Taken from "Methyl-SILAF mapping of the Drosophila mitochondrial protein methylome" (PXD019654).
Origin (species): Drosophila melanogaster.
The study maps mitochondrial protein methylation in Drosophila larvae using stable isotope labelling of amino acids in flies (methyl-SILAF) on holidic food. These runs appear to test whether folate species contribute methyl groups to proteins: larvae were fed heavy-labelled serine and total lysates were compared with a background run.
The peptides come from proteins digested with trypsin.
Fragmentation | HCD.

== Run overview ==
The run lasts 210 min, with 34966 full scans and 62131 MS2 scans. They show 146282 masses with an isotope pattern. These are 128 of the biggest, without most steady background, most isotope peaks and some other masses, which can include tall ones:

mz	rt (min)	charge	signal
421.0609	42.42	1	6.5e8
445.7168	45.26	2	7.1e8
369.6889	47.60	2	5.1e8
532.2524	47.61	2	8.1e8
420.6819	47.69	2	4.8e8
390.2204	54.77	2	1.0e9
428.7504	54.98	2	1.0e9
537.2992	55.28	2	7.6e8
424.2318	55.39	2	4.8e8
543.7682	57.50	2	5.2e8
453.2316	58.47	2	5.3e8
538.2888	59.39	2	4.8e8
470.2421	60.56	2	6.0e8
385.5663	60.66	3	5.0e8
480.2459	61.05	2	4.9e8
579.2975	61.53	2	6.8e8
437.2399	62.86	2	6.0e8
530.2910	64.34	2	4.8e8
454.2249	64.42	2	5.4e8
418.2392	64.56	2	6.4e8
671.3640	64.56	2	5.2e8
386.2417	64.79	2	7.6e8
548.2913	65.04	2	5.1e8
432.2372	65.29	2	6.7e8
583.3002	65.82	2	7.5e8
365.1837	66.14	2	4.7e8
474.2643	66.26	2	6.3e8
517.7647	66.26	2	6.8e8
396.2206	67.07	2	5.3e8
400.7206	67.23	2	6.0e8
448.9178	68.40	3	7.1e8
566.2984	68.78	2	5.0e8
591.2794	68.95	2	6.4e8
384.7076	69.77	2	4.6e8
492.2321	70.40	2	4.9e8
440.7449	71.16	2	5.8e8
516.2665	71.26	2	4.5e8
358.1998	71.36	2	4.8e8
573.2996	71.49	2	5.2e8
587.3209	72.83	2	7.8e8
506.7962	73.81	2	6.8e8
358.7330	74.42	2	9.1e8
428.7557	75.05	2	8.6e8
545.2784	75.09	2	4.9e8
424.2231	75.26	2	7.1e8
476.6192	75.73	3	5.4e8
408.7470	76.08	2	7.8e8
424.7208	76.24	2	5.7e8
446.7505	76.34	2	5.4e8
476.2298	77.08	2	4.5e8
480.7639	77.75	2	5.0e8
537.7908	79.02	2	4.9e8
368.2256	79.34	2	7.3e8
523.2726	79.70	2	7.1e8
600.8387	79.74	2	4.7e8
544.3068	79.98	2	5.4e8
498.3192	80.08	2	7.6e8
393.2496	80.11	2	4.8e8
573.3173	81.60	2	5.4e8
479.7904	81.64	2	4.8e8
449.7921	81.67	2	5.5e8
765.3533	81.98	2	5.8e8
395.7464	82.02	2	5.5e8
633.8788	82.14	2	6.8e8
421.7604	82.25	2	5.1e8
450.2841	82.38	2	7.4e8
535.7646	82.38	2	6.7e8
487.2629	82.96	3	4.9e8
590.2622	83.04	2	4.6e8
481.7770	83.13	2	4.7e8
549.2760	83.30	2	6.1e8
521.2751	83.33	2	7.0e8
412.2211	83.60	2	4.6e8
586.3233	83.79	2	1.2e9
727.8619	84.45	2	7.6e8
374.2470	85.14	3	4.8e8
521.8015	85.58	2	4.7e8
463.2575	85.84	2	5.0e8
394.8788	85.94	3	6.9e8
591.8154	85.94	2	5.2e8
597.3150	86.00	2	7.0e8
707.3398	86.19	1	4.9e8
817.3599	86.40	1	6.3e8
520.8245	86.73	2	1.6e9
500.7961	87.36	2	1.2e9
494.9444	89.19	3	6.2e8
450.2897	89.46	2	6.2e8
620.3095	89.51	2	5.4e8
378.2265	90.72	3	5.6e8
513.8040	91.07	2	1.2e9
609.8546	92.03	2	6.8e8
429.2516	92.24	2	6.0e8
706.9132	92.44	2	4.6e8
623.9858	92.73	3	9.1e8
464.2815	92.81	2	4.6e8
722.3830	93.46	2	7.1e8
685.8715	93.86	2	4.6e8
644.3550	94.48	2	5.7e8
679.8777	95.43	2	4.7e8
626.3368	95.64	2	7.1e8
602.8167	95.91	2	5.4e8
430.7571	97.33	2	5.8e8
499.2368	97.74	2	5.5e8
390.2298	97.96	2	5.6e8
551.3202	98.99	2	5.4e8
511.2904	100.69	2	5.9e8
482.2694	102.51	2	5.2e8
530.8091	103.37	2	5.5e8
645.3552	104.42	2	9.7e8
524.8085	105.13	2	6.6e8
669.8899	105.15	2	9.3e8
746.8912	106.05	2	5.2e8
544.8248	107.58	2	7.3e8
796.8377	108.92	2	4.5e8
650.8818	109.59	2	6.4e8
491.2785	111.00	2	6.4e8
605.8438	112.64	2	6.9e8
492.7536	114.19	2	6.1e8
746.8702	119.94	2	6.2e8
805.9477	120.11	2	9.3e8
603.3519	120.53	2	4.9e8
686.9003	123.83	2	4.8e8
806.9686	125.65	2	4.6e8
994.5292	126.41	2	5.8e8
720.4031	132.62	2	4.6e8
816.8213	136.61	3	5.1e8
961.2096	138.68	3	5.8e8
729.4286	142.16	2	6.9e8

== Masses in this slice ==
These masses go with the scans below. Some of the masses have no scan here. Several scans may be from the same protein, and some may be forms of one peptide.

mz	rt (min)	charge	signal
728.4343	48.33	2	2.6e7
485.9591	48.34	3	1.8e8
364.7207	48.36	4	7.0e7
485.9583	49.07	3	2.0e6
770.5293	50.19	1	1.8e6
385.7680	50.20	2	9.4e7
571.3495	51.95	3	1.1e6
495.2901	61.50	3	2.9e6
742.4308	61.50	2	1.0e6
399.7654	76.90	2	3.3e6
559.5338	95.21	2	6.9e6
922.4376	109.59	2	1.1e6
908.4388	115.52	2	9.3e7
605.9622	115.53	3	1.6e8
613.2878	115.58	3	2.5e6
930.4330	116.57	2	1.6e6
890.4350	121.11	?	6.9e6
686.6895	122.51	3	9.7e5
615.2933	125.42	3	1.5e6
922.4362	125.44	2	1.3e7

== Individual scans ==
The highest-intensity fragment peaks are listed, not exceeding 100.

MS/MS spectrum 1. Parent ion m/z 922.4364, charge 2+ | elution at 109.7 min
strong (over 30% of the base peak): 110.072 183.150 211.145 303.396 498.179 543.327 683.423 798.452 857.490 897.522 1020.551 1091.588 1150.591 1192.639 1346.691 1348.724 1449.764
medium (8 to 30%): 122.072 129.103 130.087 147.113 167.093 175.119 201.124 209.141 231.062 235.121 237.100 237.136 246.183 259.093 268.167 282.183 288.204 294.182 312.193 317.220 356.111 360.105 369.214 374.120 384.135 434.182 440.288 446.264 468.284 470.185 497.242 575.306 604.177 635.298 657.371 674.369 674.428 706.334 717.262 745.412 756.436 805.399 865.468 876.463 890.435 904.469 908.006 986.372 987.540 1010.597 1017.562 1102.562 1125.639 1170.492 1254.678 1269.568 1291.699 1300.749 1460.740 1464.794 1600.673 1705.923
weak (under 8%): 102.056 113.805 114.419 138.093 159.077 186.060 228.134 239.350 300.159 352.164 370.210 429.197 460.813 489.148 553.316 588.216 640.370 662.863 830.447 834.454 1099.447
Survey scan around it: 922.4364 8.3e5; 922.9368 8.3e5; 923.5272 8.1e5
Peaks accounted for:
- 147.113: y1 +K
- 246.183: y2 +V
- 317.220: y3 +A
- 446.264: y4 +E
- 575.306: y5 +E
- 674.369: y6 +V
- 745.412: y7 +A
- 987.540: y9 +EI
- 1102.562: y10 +D
- 1346.691: y12 +PF
- 1460.740: y13 +N
- 384.135: b3 +[+27.9949]-HSM
- 498.179: b4 +N
- 986.372: b8
- 1099.447: b9 +I
- 1170.492: b10 +A
- 1269.568: b11 +V
- 129.103: y1-H2O
- 130.087: y1-NH3
- 470.185: a4
- 102.056: E immonium
- 110.072: H immonium
Hits:
1) [+27.9949]-HSMNPFDEIAVEEAVK, probability 0.50
2) HS[+27.9949]MNPFDEIAVEEAVK, probability 0.15
3) another sequence or form, probability 0.35
Source protein: Electron transfer flavoprotein subunit beta (Etfb, Q8MR58), if the peptide is right

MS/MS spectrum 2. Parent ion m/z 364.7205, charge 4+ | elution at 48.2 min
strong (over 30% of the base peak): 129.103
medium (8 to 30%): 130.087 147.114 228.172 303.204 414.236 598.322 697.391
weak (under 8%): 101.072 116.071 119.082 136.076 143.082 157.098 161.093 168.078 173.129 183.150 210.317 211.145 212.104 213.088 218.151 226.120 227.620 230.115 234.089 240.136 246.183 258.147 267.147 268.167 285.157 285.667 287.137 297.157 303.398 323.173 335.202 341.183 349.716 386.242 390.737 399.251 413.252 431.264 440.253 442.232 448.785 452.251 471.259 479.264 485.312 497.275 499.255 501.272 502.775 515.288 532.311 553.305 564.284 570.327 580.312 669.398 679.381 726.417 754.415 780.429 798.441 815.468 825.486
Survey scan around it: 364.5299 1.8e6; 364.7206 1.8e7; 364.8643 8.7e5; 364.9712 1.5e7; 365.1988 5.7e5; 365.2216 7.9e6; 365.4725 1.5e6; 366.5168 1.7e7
Peaks accounted for:
- 147.114: y1 +K
- 246.183: y2 +V
- 303.204: y3 +G
- 431.264: y4 +Q
- 532.311: y5 +T
- 228.172: b2 +VK
- 440.253: b4 +PD
- 669.398: b6 +KT
- 335.202: b6^2
- 726.417: b7 +G
- 825.486: b8 +V
- 413.252: b8^2
- 129.103: y1-H2O
- 130.087: y1-NH3
- 414.236: y4-NH3
- 515.288: y5-NH3
- 258.147: y5-NH3^2
- 211.145: b2-NH3
- 285.157: QGV internal
- 287.137: TQG internal
- 341.183: KPD internal
- 386.242: KTGV internal
- 442.232: PDKT internal
- 499.255: PDKTG internal
- 598.322: PDKTGV internal
- 101.072: Q immonium
Hits:
1) VKPDKTGVVTQGVK, probability 0.99
Source protein: Electron transfer flavoprotein subunit beta (Etfb, Q8MR58)

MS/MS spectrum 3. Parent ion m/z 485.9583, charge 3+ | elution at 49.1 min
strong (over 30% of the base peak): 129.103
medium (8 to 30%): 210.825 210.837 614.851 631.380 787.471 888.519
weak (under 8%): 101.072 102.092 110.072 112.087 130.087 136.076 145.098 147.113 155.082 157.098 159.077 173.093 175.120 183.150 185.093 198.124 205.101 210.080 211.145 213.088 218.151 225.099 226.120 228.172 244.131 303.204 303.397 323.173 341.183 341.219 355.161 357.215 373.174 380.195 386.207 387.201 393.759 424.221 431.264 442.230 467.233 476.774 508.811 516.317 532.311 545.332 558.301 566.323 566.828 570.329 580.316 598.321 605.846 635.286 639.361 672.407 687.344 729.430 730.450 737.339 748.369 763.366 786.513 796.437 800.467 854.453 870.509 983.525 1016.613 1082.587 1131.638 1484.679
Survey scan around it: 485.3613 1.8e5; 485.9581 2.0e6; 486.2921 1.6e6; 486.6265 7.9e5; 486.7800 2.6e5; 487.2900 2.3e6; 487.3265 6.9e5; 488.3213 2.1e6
The same neutral mass as scan 2, at another charge. The peaks in common include scan 2's b2, y1, y3, y4 and y5.
Peaks accounted for:
- 147.113: y1 +K
- 303.204: y3 +GV
- 431.264: y4 +Q
- 532.311: y5 +T
- 631.380: y6 +V
- 730.450: y7 +V
- 787.471: y8 +G
- 888.519: y9 +T
- 1016.613: y10 +K
- 508.811: y10^2
- 1131.638: y11 +D
- 566.323: y11^2
- 614.851: y12^2 +P
- 228.172: b2 +VK
- 605.846: b12^2
- 129.103: y1-H2O
- 130.087: y1-NH3
- 357.215: y7-NH3^2
- 870.509: y9-H2O
- 211.145: b2-NH3
- 341.183: KPD internal
- 386.207: VTQG internal
- 442.230: PDKT internal
- 598.321: PDKTGV internal
- 101.072: Q immonium
- 566.828: y11^2 13C
Hits:
1) VKPDKTGVVTQGVK, probability 0.99
Source protein: Electron transfer flavoprotein subunit beta (Etfb, Q8MR58)

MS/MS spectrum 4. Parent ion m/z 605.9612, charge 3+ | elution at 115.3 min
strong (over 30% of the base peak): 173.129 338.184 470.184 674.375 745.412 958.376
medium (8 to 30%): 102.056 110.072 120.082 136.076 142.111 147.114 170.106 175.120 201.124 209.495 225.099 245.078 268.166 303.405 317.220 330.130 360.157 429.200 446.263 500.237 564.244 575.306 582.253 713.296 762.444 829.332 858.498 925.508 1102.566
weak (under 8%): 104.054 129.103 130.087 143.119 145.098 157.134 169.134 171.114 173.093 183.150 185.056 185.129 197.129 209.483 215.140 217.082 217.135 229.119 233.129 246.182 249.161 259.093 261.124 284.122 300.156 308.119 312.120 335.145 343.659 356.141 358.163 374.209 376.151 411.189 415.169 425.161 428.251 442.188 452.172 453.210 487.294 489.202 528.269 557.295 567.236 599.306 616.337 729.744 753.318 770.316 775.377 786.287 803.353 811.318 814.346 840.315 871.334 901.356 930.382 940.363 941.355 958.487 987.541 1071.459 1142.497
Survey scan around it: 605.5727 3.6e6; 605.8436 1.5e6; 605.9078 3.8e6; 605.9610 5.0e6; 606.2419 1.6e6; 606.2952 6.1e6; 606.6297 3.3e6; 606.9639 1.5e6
Peaks accounted for:
- 147.114: y1 +K
- 246.182: y2 +V
- 317.220: y3 +A
- 446.263: y4 +E
- 575.306: y5 +E
- 674.375: y6 +V
- 745.412: y7 +A
- 858.498: y8 +I
- 987.541: y9 +E
- 1102.566: y10 +D
- 225.099: b2 +HS
- 356.141: b3 +M
- 470.184: b4 +N
- 567.236: b5 +P
- 284.122: b5^2
- 829.332: b7 +FD
- 415.169: b7^2
- 958.376: b8 +E
- 1071.459: b9 +I
- 1142.497: b10 +A
- 129.103: y1-H2O
- 130.087: y1-NH3
- 428.251: y4-H2O
- 557.295: y5-H2O
- 452.172: b4-H2O
- 811.318: b7-H2O
- 940.363: b8-H2O
- 941.355: b8-NH3
- 442.188: a4
- 930.382: a8
- 143.119: AV-CO internal
- 157.134: IA-CO internal
- 171.114: AV internal
- 185.129: IA internal
- 201.124: VE-CO internal
- 217.082: DE-CO internal
- 229.119: VE internal
- 245.078: DE internal
- 259.093: EE internal
- 300.156: AVE internal
- 312.120: EEA-H2O internal
- 330.130: EEA internal
- 358.163: DEI internal
- 360.157: PFD internal
- 429.200: DEIA internal
- 489.202: PFDE internal
- 102.056: E immonium
- 104.054: M immonium
- 110.072: H immonium
- 120.082: F immonium
Hits:
1) HSMNPFDEIAVEEAVK, probability 0.99
Source protein: Electron transfer flavoprotein subunit beta (Etfb, Q8MR58)

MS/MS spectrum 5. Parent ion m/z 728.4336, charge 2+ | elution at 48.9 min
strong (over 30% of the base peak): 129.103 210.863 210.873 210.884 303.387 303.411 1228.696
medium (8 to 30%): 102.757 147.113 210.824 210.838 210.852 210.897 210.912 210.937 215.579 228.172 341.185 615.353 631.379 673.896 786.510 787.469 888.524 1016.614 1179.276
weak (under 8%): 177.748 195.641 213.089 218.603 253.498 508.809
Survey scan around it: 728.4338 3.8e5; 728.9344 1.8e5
The same neutral mass as scan 3, in a different charge state and at about the same time. Recurring here: scan 3's b2, y1, y6, y8, y9, y10 and y10^2.
Peaks accounted for:
- 147.113: y1 +K
- 631.379: y6
- 787.469: y8 +GV
- 888.524: y9 +T
- 1016.614: y10 +K
- 508.809: y10^2
- 1228.696: y12 +PD
- 228.172: b2 +VK
- 129.103: y1-H2O
- 341.185: KPD internal
Hits:
1) VKPDKTGVVTQGVK, probability 0.90
Source protein: Electron transfer flavoprotein subunit beta (Etfb, Q8MR58)

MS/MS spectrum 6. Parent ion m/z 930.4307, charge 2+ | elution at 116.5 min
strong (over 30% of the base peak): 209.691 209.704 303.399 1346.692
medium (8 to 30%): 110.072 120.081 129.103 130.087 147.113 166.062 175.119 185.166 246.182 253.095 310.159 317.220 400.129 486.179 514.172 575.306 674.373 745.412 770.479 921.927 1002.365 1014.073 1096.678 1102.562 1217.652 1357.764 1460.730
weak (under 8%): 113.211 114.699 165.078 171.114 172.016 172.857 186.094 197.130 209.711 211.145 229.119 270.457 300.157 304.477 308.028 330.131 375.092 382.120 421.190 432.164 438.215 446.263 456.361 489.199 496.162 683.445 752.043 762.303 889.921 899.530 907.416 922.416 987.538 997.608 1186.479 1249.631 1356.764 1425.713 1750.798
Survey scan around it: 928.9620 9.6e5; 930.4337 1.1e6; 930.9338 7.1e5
Against scan 4, the neutral mass is about 43.99 Da heavier. Recurring here: scan 4's y2, y3, y4, y5, y6, y7, y9 and y10. Shifted by that mass: that scan's b3 to 400.129, b4 to 514.172, b8 to 1002.365, b10 to 1186.479.
Peaks accounted for:
- 147.113: y1 +K
- 246.182: y2 +V
- 317.220: y3 +A
- 446.263: y4 +E
- 575.306: y5 +E
- 674.373: y6 +V
- 745.412: y7 +A
- 987.538: y9 +EI
- 1102.562: y10 +D
- 1249.631: y11 +F
- 1346.692: y12 +P
- 1460.730: y13 +N
- 166.062: b1 +[+27.9949]-H
- 253.095: b2 +S
- 400.129: b3 +M[+15.9949]
- 514.172: b4 +N
- 1002.365: b8
- 1186.479: b10 +IA
- 129.103: y1-H2O
- 130.087: y1-NH3
- 382.120: b3-H2O
- 496.162: b4-H2O
- 486.179: a4
- 300.157: AVE internal
- 330.131: EEA internal
- 489.199: PFDE internal
- 110.072: H immonium
- 120.081: F immonium
Hits:
1) [+27.9949]-HSM[+15.9949]NPFDEIAVEEAVK, probability 0.90
Source protein: Electron transfer flavoprotein subunit beta (Etfb, Q8MR58)

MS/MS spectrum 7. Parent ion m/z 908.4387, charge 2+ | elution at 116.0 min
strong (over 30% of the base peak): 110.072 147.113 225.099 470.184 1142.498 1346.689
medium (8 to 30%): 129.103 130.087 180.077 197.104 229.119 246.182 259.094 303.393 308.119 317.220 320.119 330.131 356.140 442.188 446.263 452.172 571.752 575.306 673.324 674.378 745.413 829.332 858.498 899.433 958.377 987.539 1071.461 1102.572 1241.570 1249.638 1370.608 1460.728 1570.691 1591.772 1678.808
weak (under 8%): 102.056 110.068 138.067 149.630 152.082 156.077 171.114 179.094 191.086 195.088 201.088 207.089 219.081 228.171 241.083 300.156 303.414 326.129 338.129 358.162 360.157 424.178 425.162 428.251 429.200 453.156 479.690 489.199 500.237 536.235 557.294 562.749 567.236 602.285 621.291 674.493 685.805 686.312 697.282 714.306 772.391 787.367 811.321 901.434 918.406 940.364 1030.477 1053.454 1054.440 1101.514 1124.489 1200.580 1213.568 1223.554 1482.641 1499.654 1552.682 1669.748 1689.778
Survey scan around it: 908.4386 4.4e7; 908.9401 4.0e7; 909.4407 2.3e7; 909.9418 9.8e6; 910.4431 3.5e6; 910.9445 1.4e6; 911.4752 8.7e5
Same neutral mass as scan 4, at another charge. The peaks in common include scan 4's y3, y4, y5, y6, y7, y8, y9 and y10.
Peaks accounted for:
- 147.113: y1 +K
- 246.182: y2 +V
- 317.220: y3 +A
- 446.263: y4 +E
- 575.306: y5 +E
- 674.378: y6 +V
- 745.413: y7 +A
- 858.498: y8 +I
- 987.539: y9 +E
- 1102.572: y10 +D
- 1249.638: y11 +F
- 1346.689: y12 +P
- 1460.728: y13 +N
- 1591.772: y14 +M
- 1678.808: y15 +S
- 225.099: b2 +HS
- 356.140: b3 +M
- 470.184: b4 +N
- 567.236: b5 +P
- 714.306: b6 +F
- 829.332: b7 +D
- 958.377: b8 +E
- 479.690: b8^2
- 1071.461: b9 +I
- 536.235: b9^2
- 1142.498: b10 +A
- 571.752: b10^2
- 1241.570: b11 +V
- 621.291: b11^2
- 1370.608: b12 +E
- 685.805: b12^2
- 1499.654: b13 +E
- 1570.691: b14 +A
- 1669.748: b15 +V
- 129.103: y1-H2O
- 130.087: y1-NH3
- 228.171: y2-H2O
- 428.251: y4-H2O
- 557.294: y5-H2O
- 207.089: b2-H2O
- 338.129: b3-H2O
- 452.172: b4-H2O
- 453.156: b4-NH3
- 697.282: b6-NH3
- 811.321: b7-H2O
- 940.364: b8-H2O
- 1053.454: b9-H2O
- 1054.440: b9-NH3
- 1124.489: b10-H2O
- 562.749: b10-H2O^2
- 1223.554: b11-H2O
- 1552.682: b14-H2O
- 197.104: a2
- 442.188: a4
- 686.312: a6
- 1213.568: a11
- 899.433: prec-H2O^2
- 171.114: AV internal
- 191.086: SM-CO internal
- 201.088: EA internal
- 219.081: SM internal
- 229.119: VE internal
- 241.083: EE-H2O internal
- 259.094: EE internal
- 300.156: AVE internal
- 330.131: EEA internal
- 358.162: DEI internal
- 360.157: PFD internal
- 429.200: DEIA internal
- 489.199: PFDE internal
- 602.285: PFDEI internal
- 673.324: PFDEIA internal
- 102.056: E immonium
- 110.072: H immonium
Hits:
1) HSMNPFDEIAVEEAVK, probability 0.99
Source protein: Electron transfer flavoprotein subunit beta (Etfb, Q8MR58)

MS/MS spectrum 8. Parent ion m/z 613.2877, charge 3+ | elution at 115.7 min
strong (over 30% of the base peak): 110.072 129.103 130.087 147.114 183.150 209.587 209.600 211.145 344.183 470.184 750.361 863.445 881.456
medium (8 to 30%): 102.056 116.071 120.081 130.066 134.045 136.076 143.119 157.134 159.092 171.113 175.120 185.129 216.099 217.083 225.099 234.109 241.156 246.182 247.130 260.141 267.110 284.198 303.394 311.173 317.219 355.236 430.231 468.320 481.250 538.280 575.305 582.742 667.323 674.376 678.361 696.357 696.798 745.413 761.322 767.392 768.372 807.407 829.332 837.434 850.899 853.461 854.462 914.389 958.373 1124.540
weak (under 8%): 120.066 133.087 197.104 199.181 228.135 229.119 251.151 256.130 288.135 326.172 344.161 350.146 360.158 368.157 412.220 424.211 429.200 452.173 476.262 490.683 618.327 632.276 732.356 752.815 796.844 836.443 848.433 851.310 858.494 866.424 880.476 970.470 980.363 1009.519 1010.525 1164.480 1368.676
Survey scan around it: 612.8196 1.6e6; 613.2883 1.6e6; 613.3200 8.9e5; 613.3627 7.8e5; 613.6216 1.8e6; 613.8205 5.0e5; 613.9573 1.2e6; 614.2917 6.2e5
Against scan 7, this peptide measures about 21.98 Da heavier. The peaks in common include that scan's b4, y1, y2, y3, y5, y6, y7 and y8. Shifted by that mass, divided by the ion's charge: scan 7's b7 to 851.310, b8 to 980.363, b8^2 to 490.683, b10 to 1164.480, b10^2 to 582.742.
Peaks accounted for:
- 147.114: y1 +K
- 246.182: y2 +V
- 317.219: y3 +A
- 575.305: y5 +EE
- 674.376: y6 +V
- 745.413: y7 +A
- 858.494: y8 +I
- 1124.540: y10 +D[+21.9819]E
- 1368.676: y12 +PF
- 850.899: y15^2 +SMN
- 225.099: b2 +HS
- 470.184: b4 +MN
- 851.310: b7 +PFD[+21.9819]
- 980.363: b8 +E
- 490.683: b8^2
- 1164.480: b10 +IA
- 582.742: b10^2
- 632.276: b11^2 +V
- 696.798: b12^2 +E
- 761.322: b13^2 +E
- 796.844: b14^2 +A
- 129.103: y1-H2O
- 130.087: y1-NH3
- 452.173: b4-H2O
- 752.815: b13-NH3^2
- 197.104: a2
- 284.198: IAV internal
- 429.200: AVEE internal
- 102.056: E immonium
- 110.072: H immonium
- 120.081: F immonium
Hits:
1) HSMNPFDEIAVEEAVK plus a sodium ion in place of a proton (+21.982 Da), site not determined, probability 0.90
Source protein: Electron transfer flavoprotein subunit beta (Etfb, Q8MR58)

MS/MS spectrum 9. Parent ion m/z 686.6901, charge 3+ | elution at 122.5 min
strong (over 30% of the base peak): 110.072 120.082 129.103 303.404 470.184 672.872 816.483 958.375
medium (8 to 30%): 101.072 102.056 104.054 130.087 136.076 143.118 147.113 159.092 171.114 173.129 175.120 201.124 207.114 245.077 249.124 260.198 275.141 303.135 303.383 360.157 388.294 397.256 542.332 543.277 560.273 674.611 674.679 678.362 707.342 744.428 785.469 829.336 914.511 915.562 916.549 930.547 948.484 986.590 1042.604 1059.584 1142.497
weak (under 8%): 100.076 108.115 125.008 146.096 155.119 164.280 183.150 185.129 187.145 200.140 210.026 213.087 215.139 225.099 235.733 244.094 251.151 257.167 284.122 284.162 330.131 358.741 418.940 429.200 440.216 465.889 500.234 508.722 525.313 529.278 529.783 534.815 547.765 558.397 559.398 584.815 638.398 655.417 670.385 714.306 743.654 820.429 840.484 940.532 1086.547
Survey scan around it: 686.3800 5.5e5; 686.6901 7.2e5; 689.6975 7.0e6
Peaks accounted for:
- 147.113: y1 +K
- 260.198: y2 +L
- 388.294: y3 +K
- 558.397: y5 +AV
- 816.483: y7 +EE
- 915.562: y8 +V
- 986.590: y9 +A
- 225.099: b2 +HS
- 470.184: b4 +MN
- 284.122: b5^2 +P
- 714.306: b6 +F
- 829.336: b7 +D
- 958.375: b8 +E
- 1142.497: b10 +IA
- 129.103: y1-H2O
- 130.087: y1-NH3
- 330.131: EEA internal
- 360.157: PFD internal
- 429.200: DEIA internal
- 102.056: E immonium
- 104.054: M immonium
- 110.072: H immonium
- 120.082: F immonium
- 559.398: y5 13C
Hits:
1) HSMNPFDEIAVEEAVKLK isolated at M+1, probability 0.99
Source protein: Electron transfer flavoprotein subunit beta (Etfb, Q8MR58)

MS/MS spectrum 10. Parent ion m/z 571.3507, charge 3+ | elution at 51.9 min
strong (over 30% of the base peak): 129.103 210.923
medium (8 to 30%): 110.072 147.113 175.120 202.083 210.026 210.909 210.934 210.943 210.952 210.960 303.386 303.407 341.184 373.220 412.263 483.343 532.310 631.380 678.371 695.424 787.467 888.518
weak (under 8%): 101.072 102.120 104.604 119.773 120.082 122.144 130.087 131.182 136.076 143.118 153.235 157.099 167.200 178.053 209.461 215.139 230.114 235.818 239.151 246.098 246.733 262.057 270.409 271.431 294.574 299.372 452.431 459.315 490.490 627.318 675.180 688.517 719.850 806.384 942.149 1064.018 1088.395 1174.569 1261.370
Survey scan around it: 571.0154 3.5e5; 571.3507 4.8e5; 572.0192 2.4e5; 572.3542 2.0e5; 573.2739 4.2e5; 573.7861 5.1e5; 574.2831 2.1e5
Peaks accounted for:
- 147.113: y1 +K
- 532.310: y5
- 631.380: y6 +V
- 787.467: y8 +GV
- 888.518: y9 +T
- 483.343: b4
- 695.424: b6 +PD
- 412.263: b7^2 +K
- 129.103: y1-H2O
- 130.087: y1-NH3
- 239.151: b2-NH3
- 101.072: Q immonium
Hits:
1) VRVKPDKTGVVTQGVK isolated at M+1, probability 0.90
Source protein: Electron transfer flavoprotein subunit beta (Etfb, Q8MR58)

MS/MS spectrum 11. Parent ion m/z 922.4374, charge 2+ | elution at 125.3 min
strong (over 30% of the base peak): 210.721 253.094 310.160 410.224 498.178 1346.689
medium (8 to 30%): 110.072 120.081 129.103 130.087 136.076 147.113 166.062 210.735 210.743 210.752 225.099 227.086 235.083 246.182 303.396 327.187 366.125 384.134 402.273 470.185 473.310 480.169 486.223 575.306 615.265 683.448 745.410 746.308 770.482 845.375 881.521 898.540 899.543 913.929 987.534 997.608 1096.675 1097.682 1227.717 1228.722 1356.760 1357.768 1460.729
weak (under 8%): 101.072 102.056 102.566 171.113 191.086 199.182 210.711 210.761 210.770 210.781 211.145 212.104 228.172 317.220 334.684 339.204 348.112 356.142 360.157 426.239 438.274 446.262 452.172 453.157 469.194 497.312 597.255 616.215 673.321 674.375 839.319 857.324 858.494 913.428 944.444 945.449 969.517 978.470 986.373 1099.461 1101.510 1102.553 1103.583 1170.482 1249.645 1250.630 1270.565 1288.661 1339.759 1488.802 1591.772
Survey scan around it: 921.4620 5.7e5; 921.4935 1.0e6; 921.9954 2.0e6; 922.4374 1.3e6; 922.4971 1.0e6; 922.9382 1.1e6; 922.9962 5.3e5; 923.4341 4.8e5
Against scan 6, the neutral mass is about 15.99 Da lighter. The peaks in common include scan 6's y4, y5, y6, y7, y9, y11, y12 and y13. Shifted by that mass: scan 6's b3 to 384.134, b4 to 498.178, b8 to 986.373, b10 to 1170.482.
Peaks accounted for:
- 147.113: y1 +K
- 246.182: y2 +V
- 317.220: y3 +A
- 446.262: y4 +E
- 575.306: y5 +E
- 674.375: y6 +V
- 745.410: y7 +A
- 858.494: y8 +I
- 987.534: y9 +E
- 1249.645: y11 +FD
- 1346.689: y12 +P
- 1460.729: y13 +N
- 1591.772: y14 +M
- 166.062: b1 +[+27.9949]-H
- 253.094: b2 +S
- 384.134: b3 +M
- 498.178: b4 +N
- 857.324: b7 +PFD
- 986.373: b8 +E
- 1099.461: b9 +I
- 1170.482: b10 +A
- 129.103: y1-H2O
- 130.087: y1-NH3
- 228.172: y2-H2O
- 235.083: b2-H2O
- 366.125: b3-H2O
- 480.169: b4-H2O
- 839.319: b7-H2O
- 225.099: a2
- 356.142: a3
- 470.185: a4
- 913.428: prec-H2O^2
- 913.929: prec-NH3^2
- 360.157: PFD internal
- 673.321: PFDEIA internal
- 102.056: E immonium
- 110.072: H immonium
- 120.081: F immonium
Hits:
1) [+27.9949]-HSMNPFDEIAVEEAVK, probability 0.90
Source protein: Electron transfer flavoprotein subunit beta (Etfb, Q8MR58)

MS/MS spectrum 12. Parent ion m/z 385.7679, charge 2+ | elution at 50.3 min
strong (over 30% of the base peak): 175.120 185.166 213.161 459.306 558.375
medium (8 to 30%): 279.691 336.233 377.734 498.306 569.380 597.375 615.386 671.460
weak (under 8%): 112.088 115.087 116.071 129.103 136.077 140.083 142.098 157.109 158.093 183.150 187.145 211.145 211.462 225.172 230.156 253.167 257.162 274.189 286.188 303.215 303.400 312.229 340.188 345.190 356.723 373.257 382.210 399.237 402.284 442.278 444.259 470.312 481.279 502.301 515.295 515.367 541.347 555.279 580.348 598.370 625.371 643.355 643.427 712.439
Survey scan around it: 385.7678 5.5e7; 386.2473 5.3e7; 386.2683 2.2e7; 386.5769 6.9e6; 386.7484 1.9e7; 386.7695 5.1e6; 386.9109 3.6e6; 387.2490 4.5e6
Peaks accounted for:
- 175.120: y1 +R
- 303.215: y2 +K
- 402.284: y3 +V
- 459.306: y4 +G
- 230.156: y4^2
- 558.375: y5 +V
- 279.691: y5^2
- 671.460: y6 +L
- 336.233: y6^2
- 213.161: b2 +VL
- 312.229: b3 +V
- 157.109: y1-H2O
- 158.093: y1-NH3
- 286.188: y2-NH3
- 442.278: y4-NH3
- 541.347: y5-NH3
- 185.166: a2
- 112.088: R-NH3 immonium
Hits:
1) VLVGVKR, probability 0.99
Source protein: Electron transfer flavoprotein subunit beta (Etfb, Q8MR58)
Probably mixed in: RSTVAQIVKR [z=3] - b3 345.190, b4 444.259, b5 515.295, y4 515.367, b6 643.355, y5 643.427

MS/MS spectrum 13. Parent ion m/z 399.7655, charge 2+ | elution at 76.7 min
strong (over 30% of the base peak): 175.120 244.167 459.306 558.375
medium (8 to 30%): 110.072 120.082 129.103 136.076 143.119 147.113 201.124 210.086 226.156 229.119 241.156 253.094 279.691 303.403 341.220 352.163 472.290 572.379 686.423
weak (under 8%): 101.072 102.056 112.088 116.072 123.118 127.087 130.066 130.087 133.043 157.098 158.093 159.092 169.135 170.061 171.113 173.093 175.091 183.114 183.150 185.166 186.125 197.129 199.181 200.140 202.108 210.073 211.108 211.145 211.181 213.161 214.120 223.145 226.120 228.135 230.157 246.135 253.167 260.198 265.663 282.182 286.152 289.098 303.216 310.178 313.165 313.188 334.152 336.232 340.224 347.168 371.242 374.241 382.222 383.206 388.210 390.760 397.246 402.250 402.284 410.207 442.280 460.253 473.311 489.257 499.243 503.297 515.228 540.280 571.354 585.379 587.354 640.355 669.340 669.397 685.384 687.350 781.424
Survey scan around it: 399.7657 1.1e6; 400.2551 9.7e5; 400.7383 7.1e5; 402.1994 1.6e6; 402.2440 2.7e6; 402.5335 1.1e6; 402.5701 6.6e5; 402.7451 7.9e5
Against scan 12, this peptide measures about 28.00 Da heavier. Shared peaks include scan 12's y1, y2, y3, y4, y4^2, y5, y5^2 and y6^2. Shifted by that mass: that scan's b2 to 241.156, b3 to 340.224.
Peaks accounted for:
- 175.120: y1 +R
- 303.216: y2 +K
- 402.284: y3 +V
- 459.306: y4 +G
- 230.157: y4^2
- 558.375: y5 +V
- 279.691: y5^2
- 336.232: y6^2 +L
- 241.156: b2 +[+27.9949]-VL
- 340.224: b3 +V
- 397.246: b4 +G
- 158.093: y1-NH3
- 442.280: y4-NH3
- 223.145: b2-H2O
- 213.161: a2
- 390.760: prec-H2O^2
- 112.088: R-NH3 immonium
Hits:
1) [+27.9949]-VLVGVKR, probability 0.85
2) another sequence or form, probability 0.15
Source protein: Electron transfer flavoprotein subunit beta (Etfb, Q8MR58)

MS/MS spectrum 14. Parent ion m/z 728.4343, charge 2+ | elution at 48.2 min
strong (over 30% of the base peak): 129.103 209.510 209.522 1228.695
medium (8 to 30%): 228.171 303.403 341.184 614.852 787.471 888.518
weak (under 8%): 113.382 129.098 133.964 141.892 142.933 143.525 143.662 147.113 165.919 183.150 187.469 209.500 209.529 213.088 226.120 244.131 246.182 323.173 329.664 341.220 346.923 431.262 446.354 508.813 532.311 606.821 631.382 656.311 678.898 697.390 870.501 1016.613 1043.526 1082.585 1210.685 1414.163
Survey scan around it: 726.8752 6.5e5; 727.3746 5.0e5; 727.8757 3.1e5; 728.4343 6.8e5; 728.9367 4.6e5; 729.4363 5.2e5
The same neutral mass as scan 3, in a different charge state. Recurring here: that scan's y4, y5, y6, y8, y9, y10, y10^2 and y12^2.
Peaks accounted for:
- 147.113: y1 +K
- 246.182: y2 +V
- 431.262: y4 +QG
- 532.311: y5 +T
- 631.382: y6 +V
- 787.471: y8 +GV
- 888.518: y9 +T
- 1016.613: y10 +K
- 508.813: y10^2
- 1228.695: y12 +PD
- 614.852: y12^2
- 678.898: y13^2 +K
- 228.171: b2 +VK
- 1210.685: b12
- 129.103: y1-H2O
- 870.501: y9-H2O
- 341.184: KPD internal
Hits:
1) VKPDKTGVVTQGVK, probability 0.99
Source protein: Electron transfer flavoprotein subunit beta (Etfb, Q8MR58)

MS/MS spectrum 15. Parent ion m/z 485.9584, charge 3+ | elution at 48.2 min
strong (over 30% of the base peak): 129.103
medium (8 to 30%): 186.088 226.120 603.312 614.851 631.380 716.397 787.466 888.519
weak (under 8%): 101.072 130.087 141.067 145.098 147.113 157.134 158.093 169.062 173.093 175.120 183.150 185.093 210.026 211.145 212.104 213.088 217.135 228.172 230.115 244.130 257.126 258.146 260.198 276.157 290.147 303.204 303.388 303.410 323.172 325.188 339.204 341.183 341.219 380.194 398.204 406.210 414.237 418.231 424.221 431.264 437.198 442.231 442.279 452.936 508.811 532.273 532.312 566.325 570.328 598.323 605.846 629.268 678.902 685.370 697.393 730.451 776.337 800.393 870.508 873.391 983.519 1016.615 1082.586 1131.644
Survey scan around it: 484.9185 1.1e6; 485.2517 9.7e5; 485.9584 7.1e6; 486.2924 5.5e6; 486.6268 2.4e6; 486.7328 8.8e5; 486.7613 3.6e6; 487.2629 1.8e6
Same precursor as scan 3. Shared peaks include scan 3's y7, y8, y9, y10, y10^2, y11, y11^2 and y12^2.
Peaks accounted for:
- 147.113: y1 +K
- 303.204: y3 +GV
- 431.264: y4 +Q
- 532.312: y5 +T
- 631.380: y6 +V
- 730.451: y7 +V
- 787.466: y8 +G
- 888.519: y9 +T
- 1016.615: y10 +K
- 508.811: y10^2
- 1131.644: y11 +D
- 566.325: y11^2
- 614.851: y12^2 +P
- 678.902: y13^2 +K
- 452.936: y13^3
- 228.172: b2 +VK
- 605.846: b12^2
- 129.103: y1-H2O
- 130.087: y1-NH3
- 414.237: y4-NH3
- 258.146: y5-NH3^2
- 870.508: y9-H2O
- 211.145: b2-NH3
- 341.183: KPD internal
- 442.231: PDKT internal
- 598.323: PDKTGV internal
- 101.072: Q immonium
Hits:
1) VKPDKTGVVTQGVK, probability 0.99
Source protein: Electron transfer flavoprotein subunit beta (Etfb, Q8MR58)

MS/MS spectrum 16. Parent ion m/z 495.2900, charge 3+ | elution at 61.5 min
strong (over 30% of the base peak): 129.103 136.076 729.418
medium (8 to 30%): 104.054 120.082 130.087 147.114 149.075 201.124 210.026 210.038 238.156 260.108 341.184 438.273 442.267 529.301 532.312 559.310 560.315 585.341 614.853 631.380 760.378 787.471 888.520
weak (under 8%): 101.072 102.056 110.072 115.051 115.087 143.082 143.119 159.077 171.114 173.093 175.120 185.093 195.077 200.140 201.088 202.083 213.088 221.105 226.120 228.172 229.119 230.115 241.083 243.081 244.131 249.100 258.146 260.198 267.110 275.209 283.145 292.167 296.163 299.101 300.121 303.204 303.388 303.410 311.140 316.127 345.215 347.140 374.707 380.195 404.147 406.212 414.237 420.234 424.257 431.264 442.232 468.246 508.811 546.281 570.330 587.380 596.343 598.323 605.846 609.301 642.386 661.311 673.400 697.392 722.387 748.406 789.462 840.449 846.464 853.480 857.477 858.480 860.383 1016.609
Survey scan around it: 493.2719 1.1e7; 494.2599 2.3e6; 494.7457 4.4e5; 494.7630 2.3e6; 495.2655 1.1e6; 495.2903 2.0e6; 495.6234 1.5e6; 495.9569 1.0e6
Against scan 14, this peptide measures about 27.99 Da heavier. Recurring here: that scan's y4, y5, y6, y8, y9, y10, y10^2 and y12^2.
Peaks accounted for:
- 147.114: y1 +K
- 303.204: y3 +GV
- 431.264: y4 +Q
- 532.312: y5 +T
- 631.380: y6 +V
- 787.471: y8 +GV
- 888.520: y9 +T
- 1016.609: y10 +K
- 508.811: y10^2
- 614.853: y12^2 +PD
- 468.246: b4
- 596.343: b5 +K
- 697.392: b6 +T
- 853.480: b8 +GV
- 129.103: y1-H2O
- 130.087: y1-NH3
- 414.237: y4-NH3
- 258.146: y5-NH3^2
- 605.846: y12-H2O^2
- 238.156: b2-H2O
- 228.172: a2
- 341.184: KPD internal
- 442.232: PDKT internal
- 598.323: PDKTGV internal
- 101.072: Q immonium
Hits:
1) [+27.9949]-VKPDKTGVVTQGVK, probability 0.90
Source protein: Electron transfer flavoprotein subunit beta (Etfb, Q8MR58)

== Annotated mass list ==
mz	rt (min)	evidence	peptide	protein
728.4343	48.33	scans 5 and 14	VKPDKTGVVTQGVK	Etfb
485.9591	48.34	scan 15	VKPDKTGVVTQGVK	Etfb
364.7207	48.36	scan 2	VKPDKTGVVTQGVK	Etfb
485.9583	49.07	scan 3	VKPDKTGVVTQGVK	Etfb
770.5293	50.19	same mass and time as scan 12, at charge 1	VLVGVKR	Etfb
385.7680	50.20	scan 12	VLVGVKR	Etfb
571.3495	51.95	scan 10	VRVKPDKTGVVTQGVK isolated at M+1	Etfb
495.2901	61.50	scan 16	[+27.9949]-VKPDKTGVVTQGVK	Etfb
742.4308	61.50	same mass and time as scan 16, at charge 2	[+27.9949]-VKPDKTGVVTQGVK	Etfb
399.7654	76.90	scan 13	[+27.9949]-VLVGVKR	Etfb
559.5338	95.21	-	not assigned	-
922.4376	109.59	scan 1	[+27.9949]-HSMNPFDEIAVEEAVK (uncertain)	Etfb, if the peptide is right
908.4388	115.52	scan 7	HSMNPFDEIAVEEAVK	Etfb
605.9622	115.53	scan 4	HSMNPFDEIAVEEAVK	Etfb
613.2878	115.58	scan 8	HSMNPFDEIAVEEAVK + a sodium ion in place of a proton (+21.982 Da) (site open)	Etfb
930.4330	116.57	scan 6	[+27.9949]-HSM[+15.9949]NPFDEIAVEEAVK	Etfb
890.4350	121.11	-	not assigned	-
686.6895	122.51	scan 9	HSMNPFDEIAVEEAVKLK isolated at M+1	Etfb
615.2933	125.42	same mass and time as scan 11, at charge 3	[+27.9949]-HSMNPFDEIAVEEAVK	Etfb
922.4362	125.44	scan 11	[+27.9949]-HSMNPFDEIAVEEAVK	Etfb

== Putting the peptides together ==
- Scans 2, 3, 4, 5, 6, 7, 8, 9, 10, 11, 12, 13, 14, 15 and 16: 5 peptides of Electron transfer flavoprotein subunit beta (Etfb, Q8MR58). These scans cover residues 5-11 and 19-52 of its 254 residues. Scan 1 may belong here too.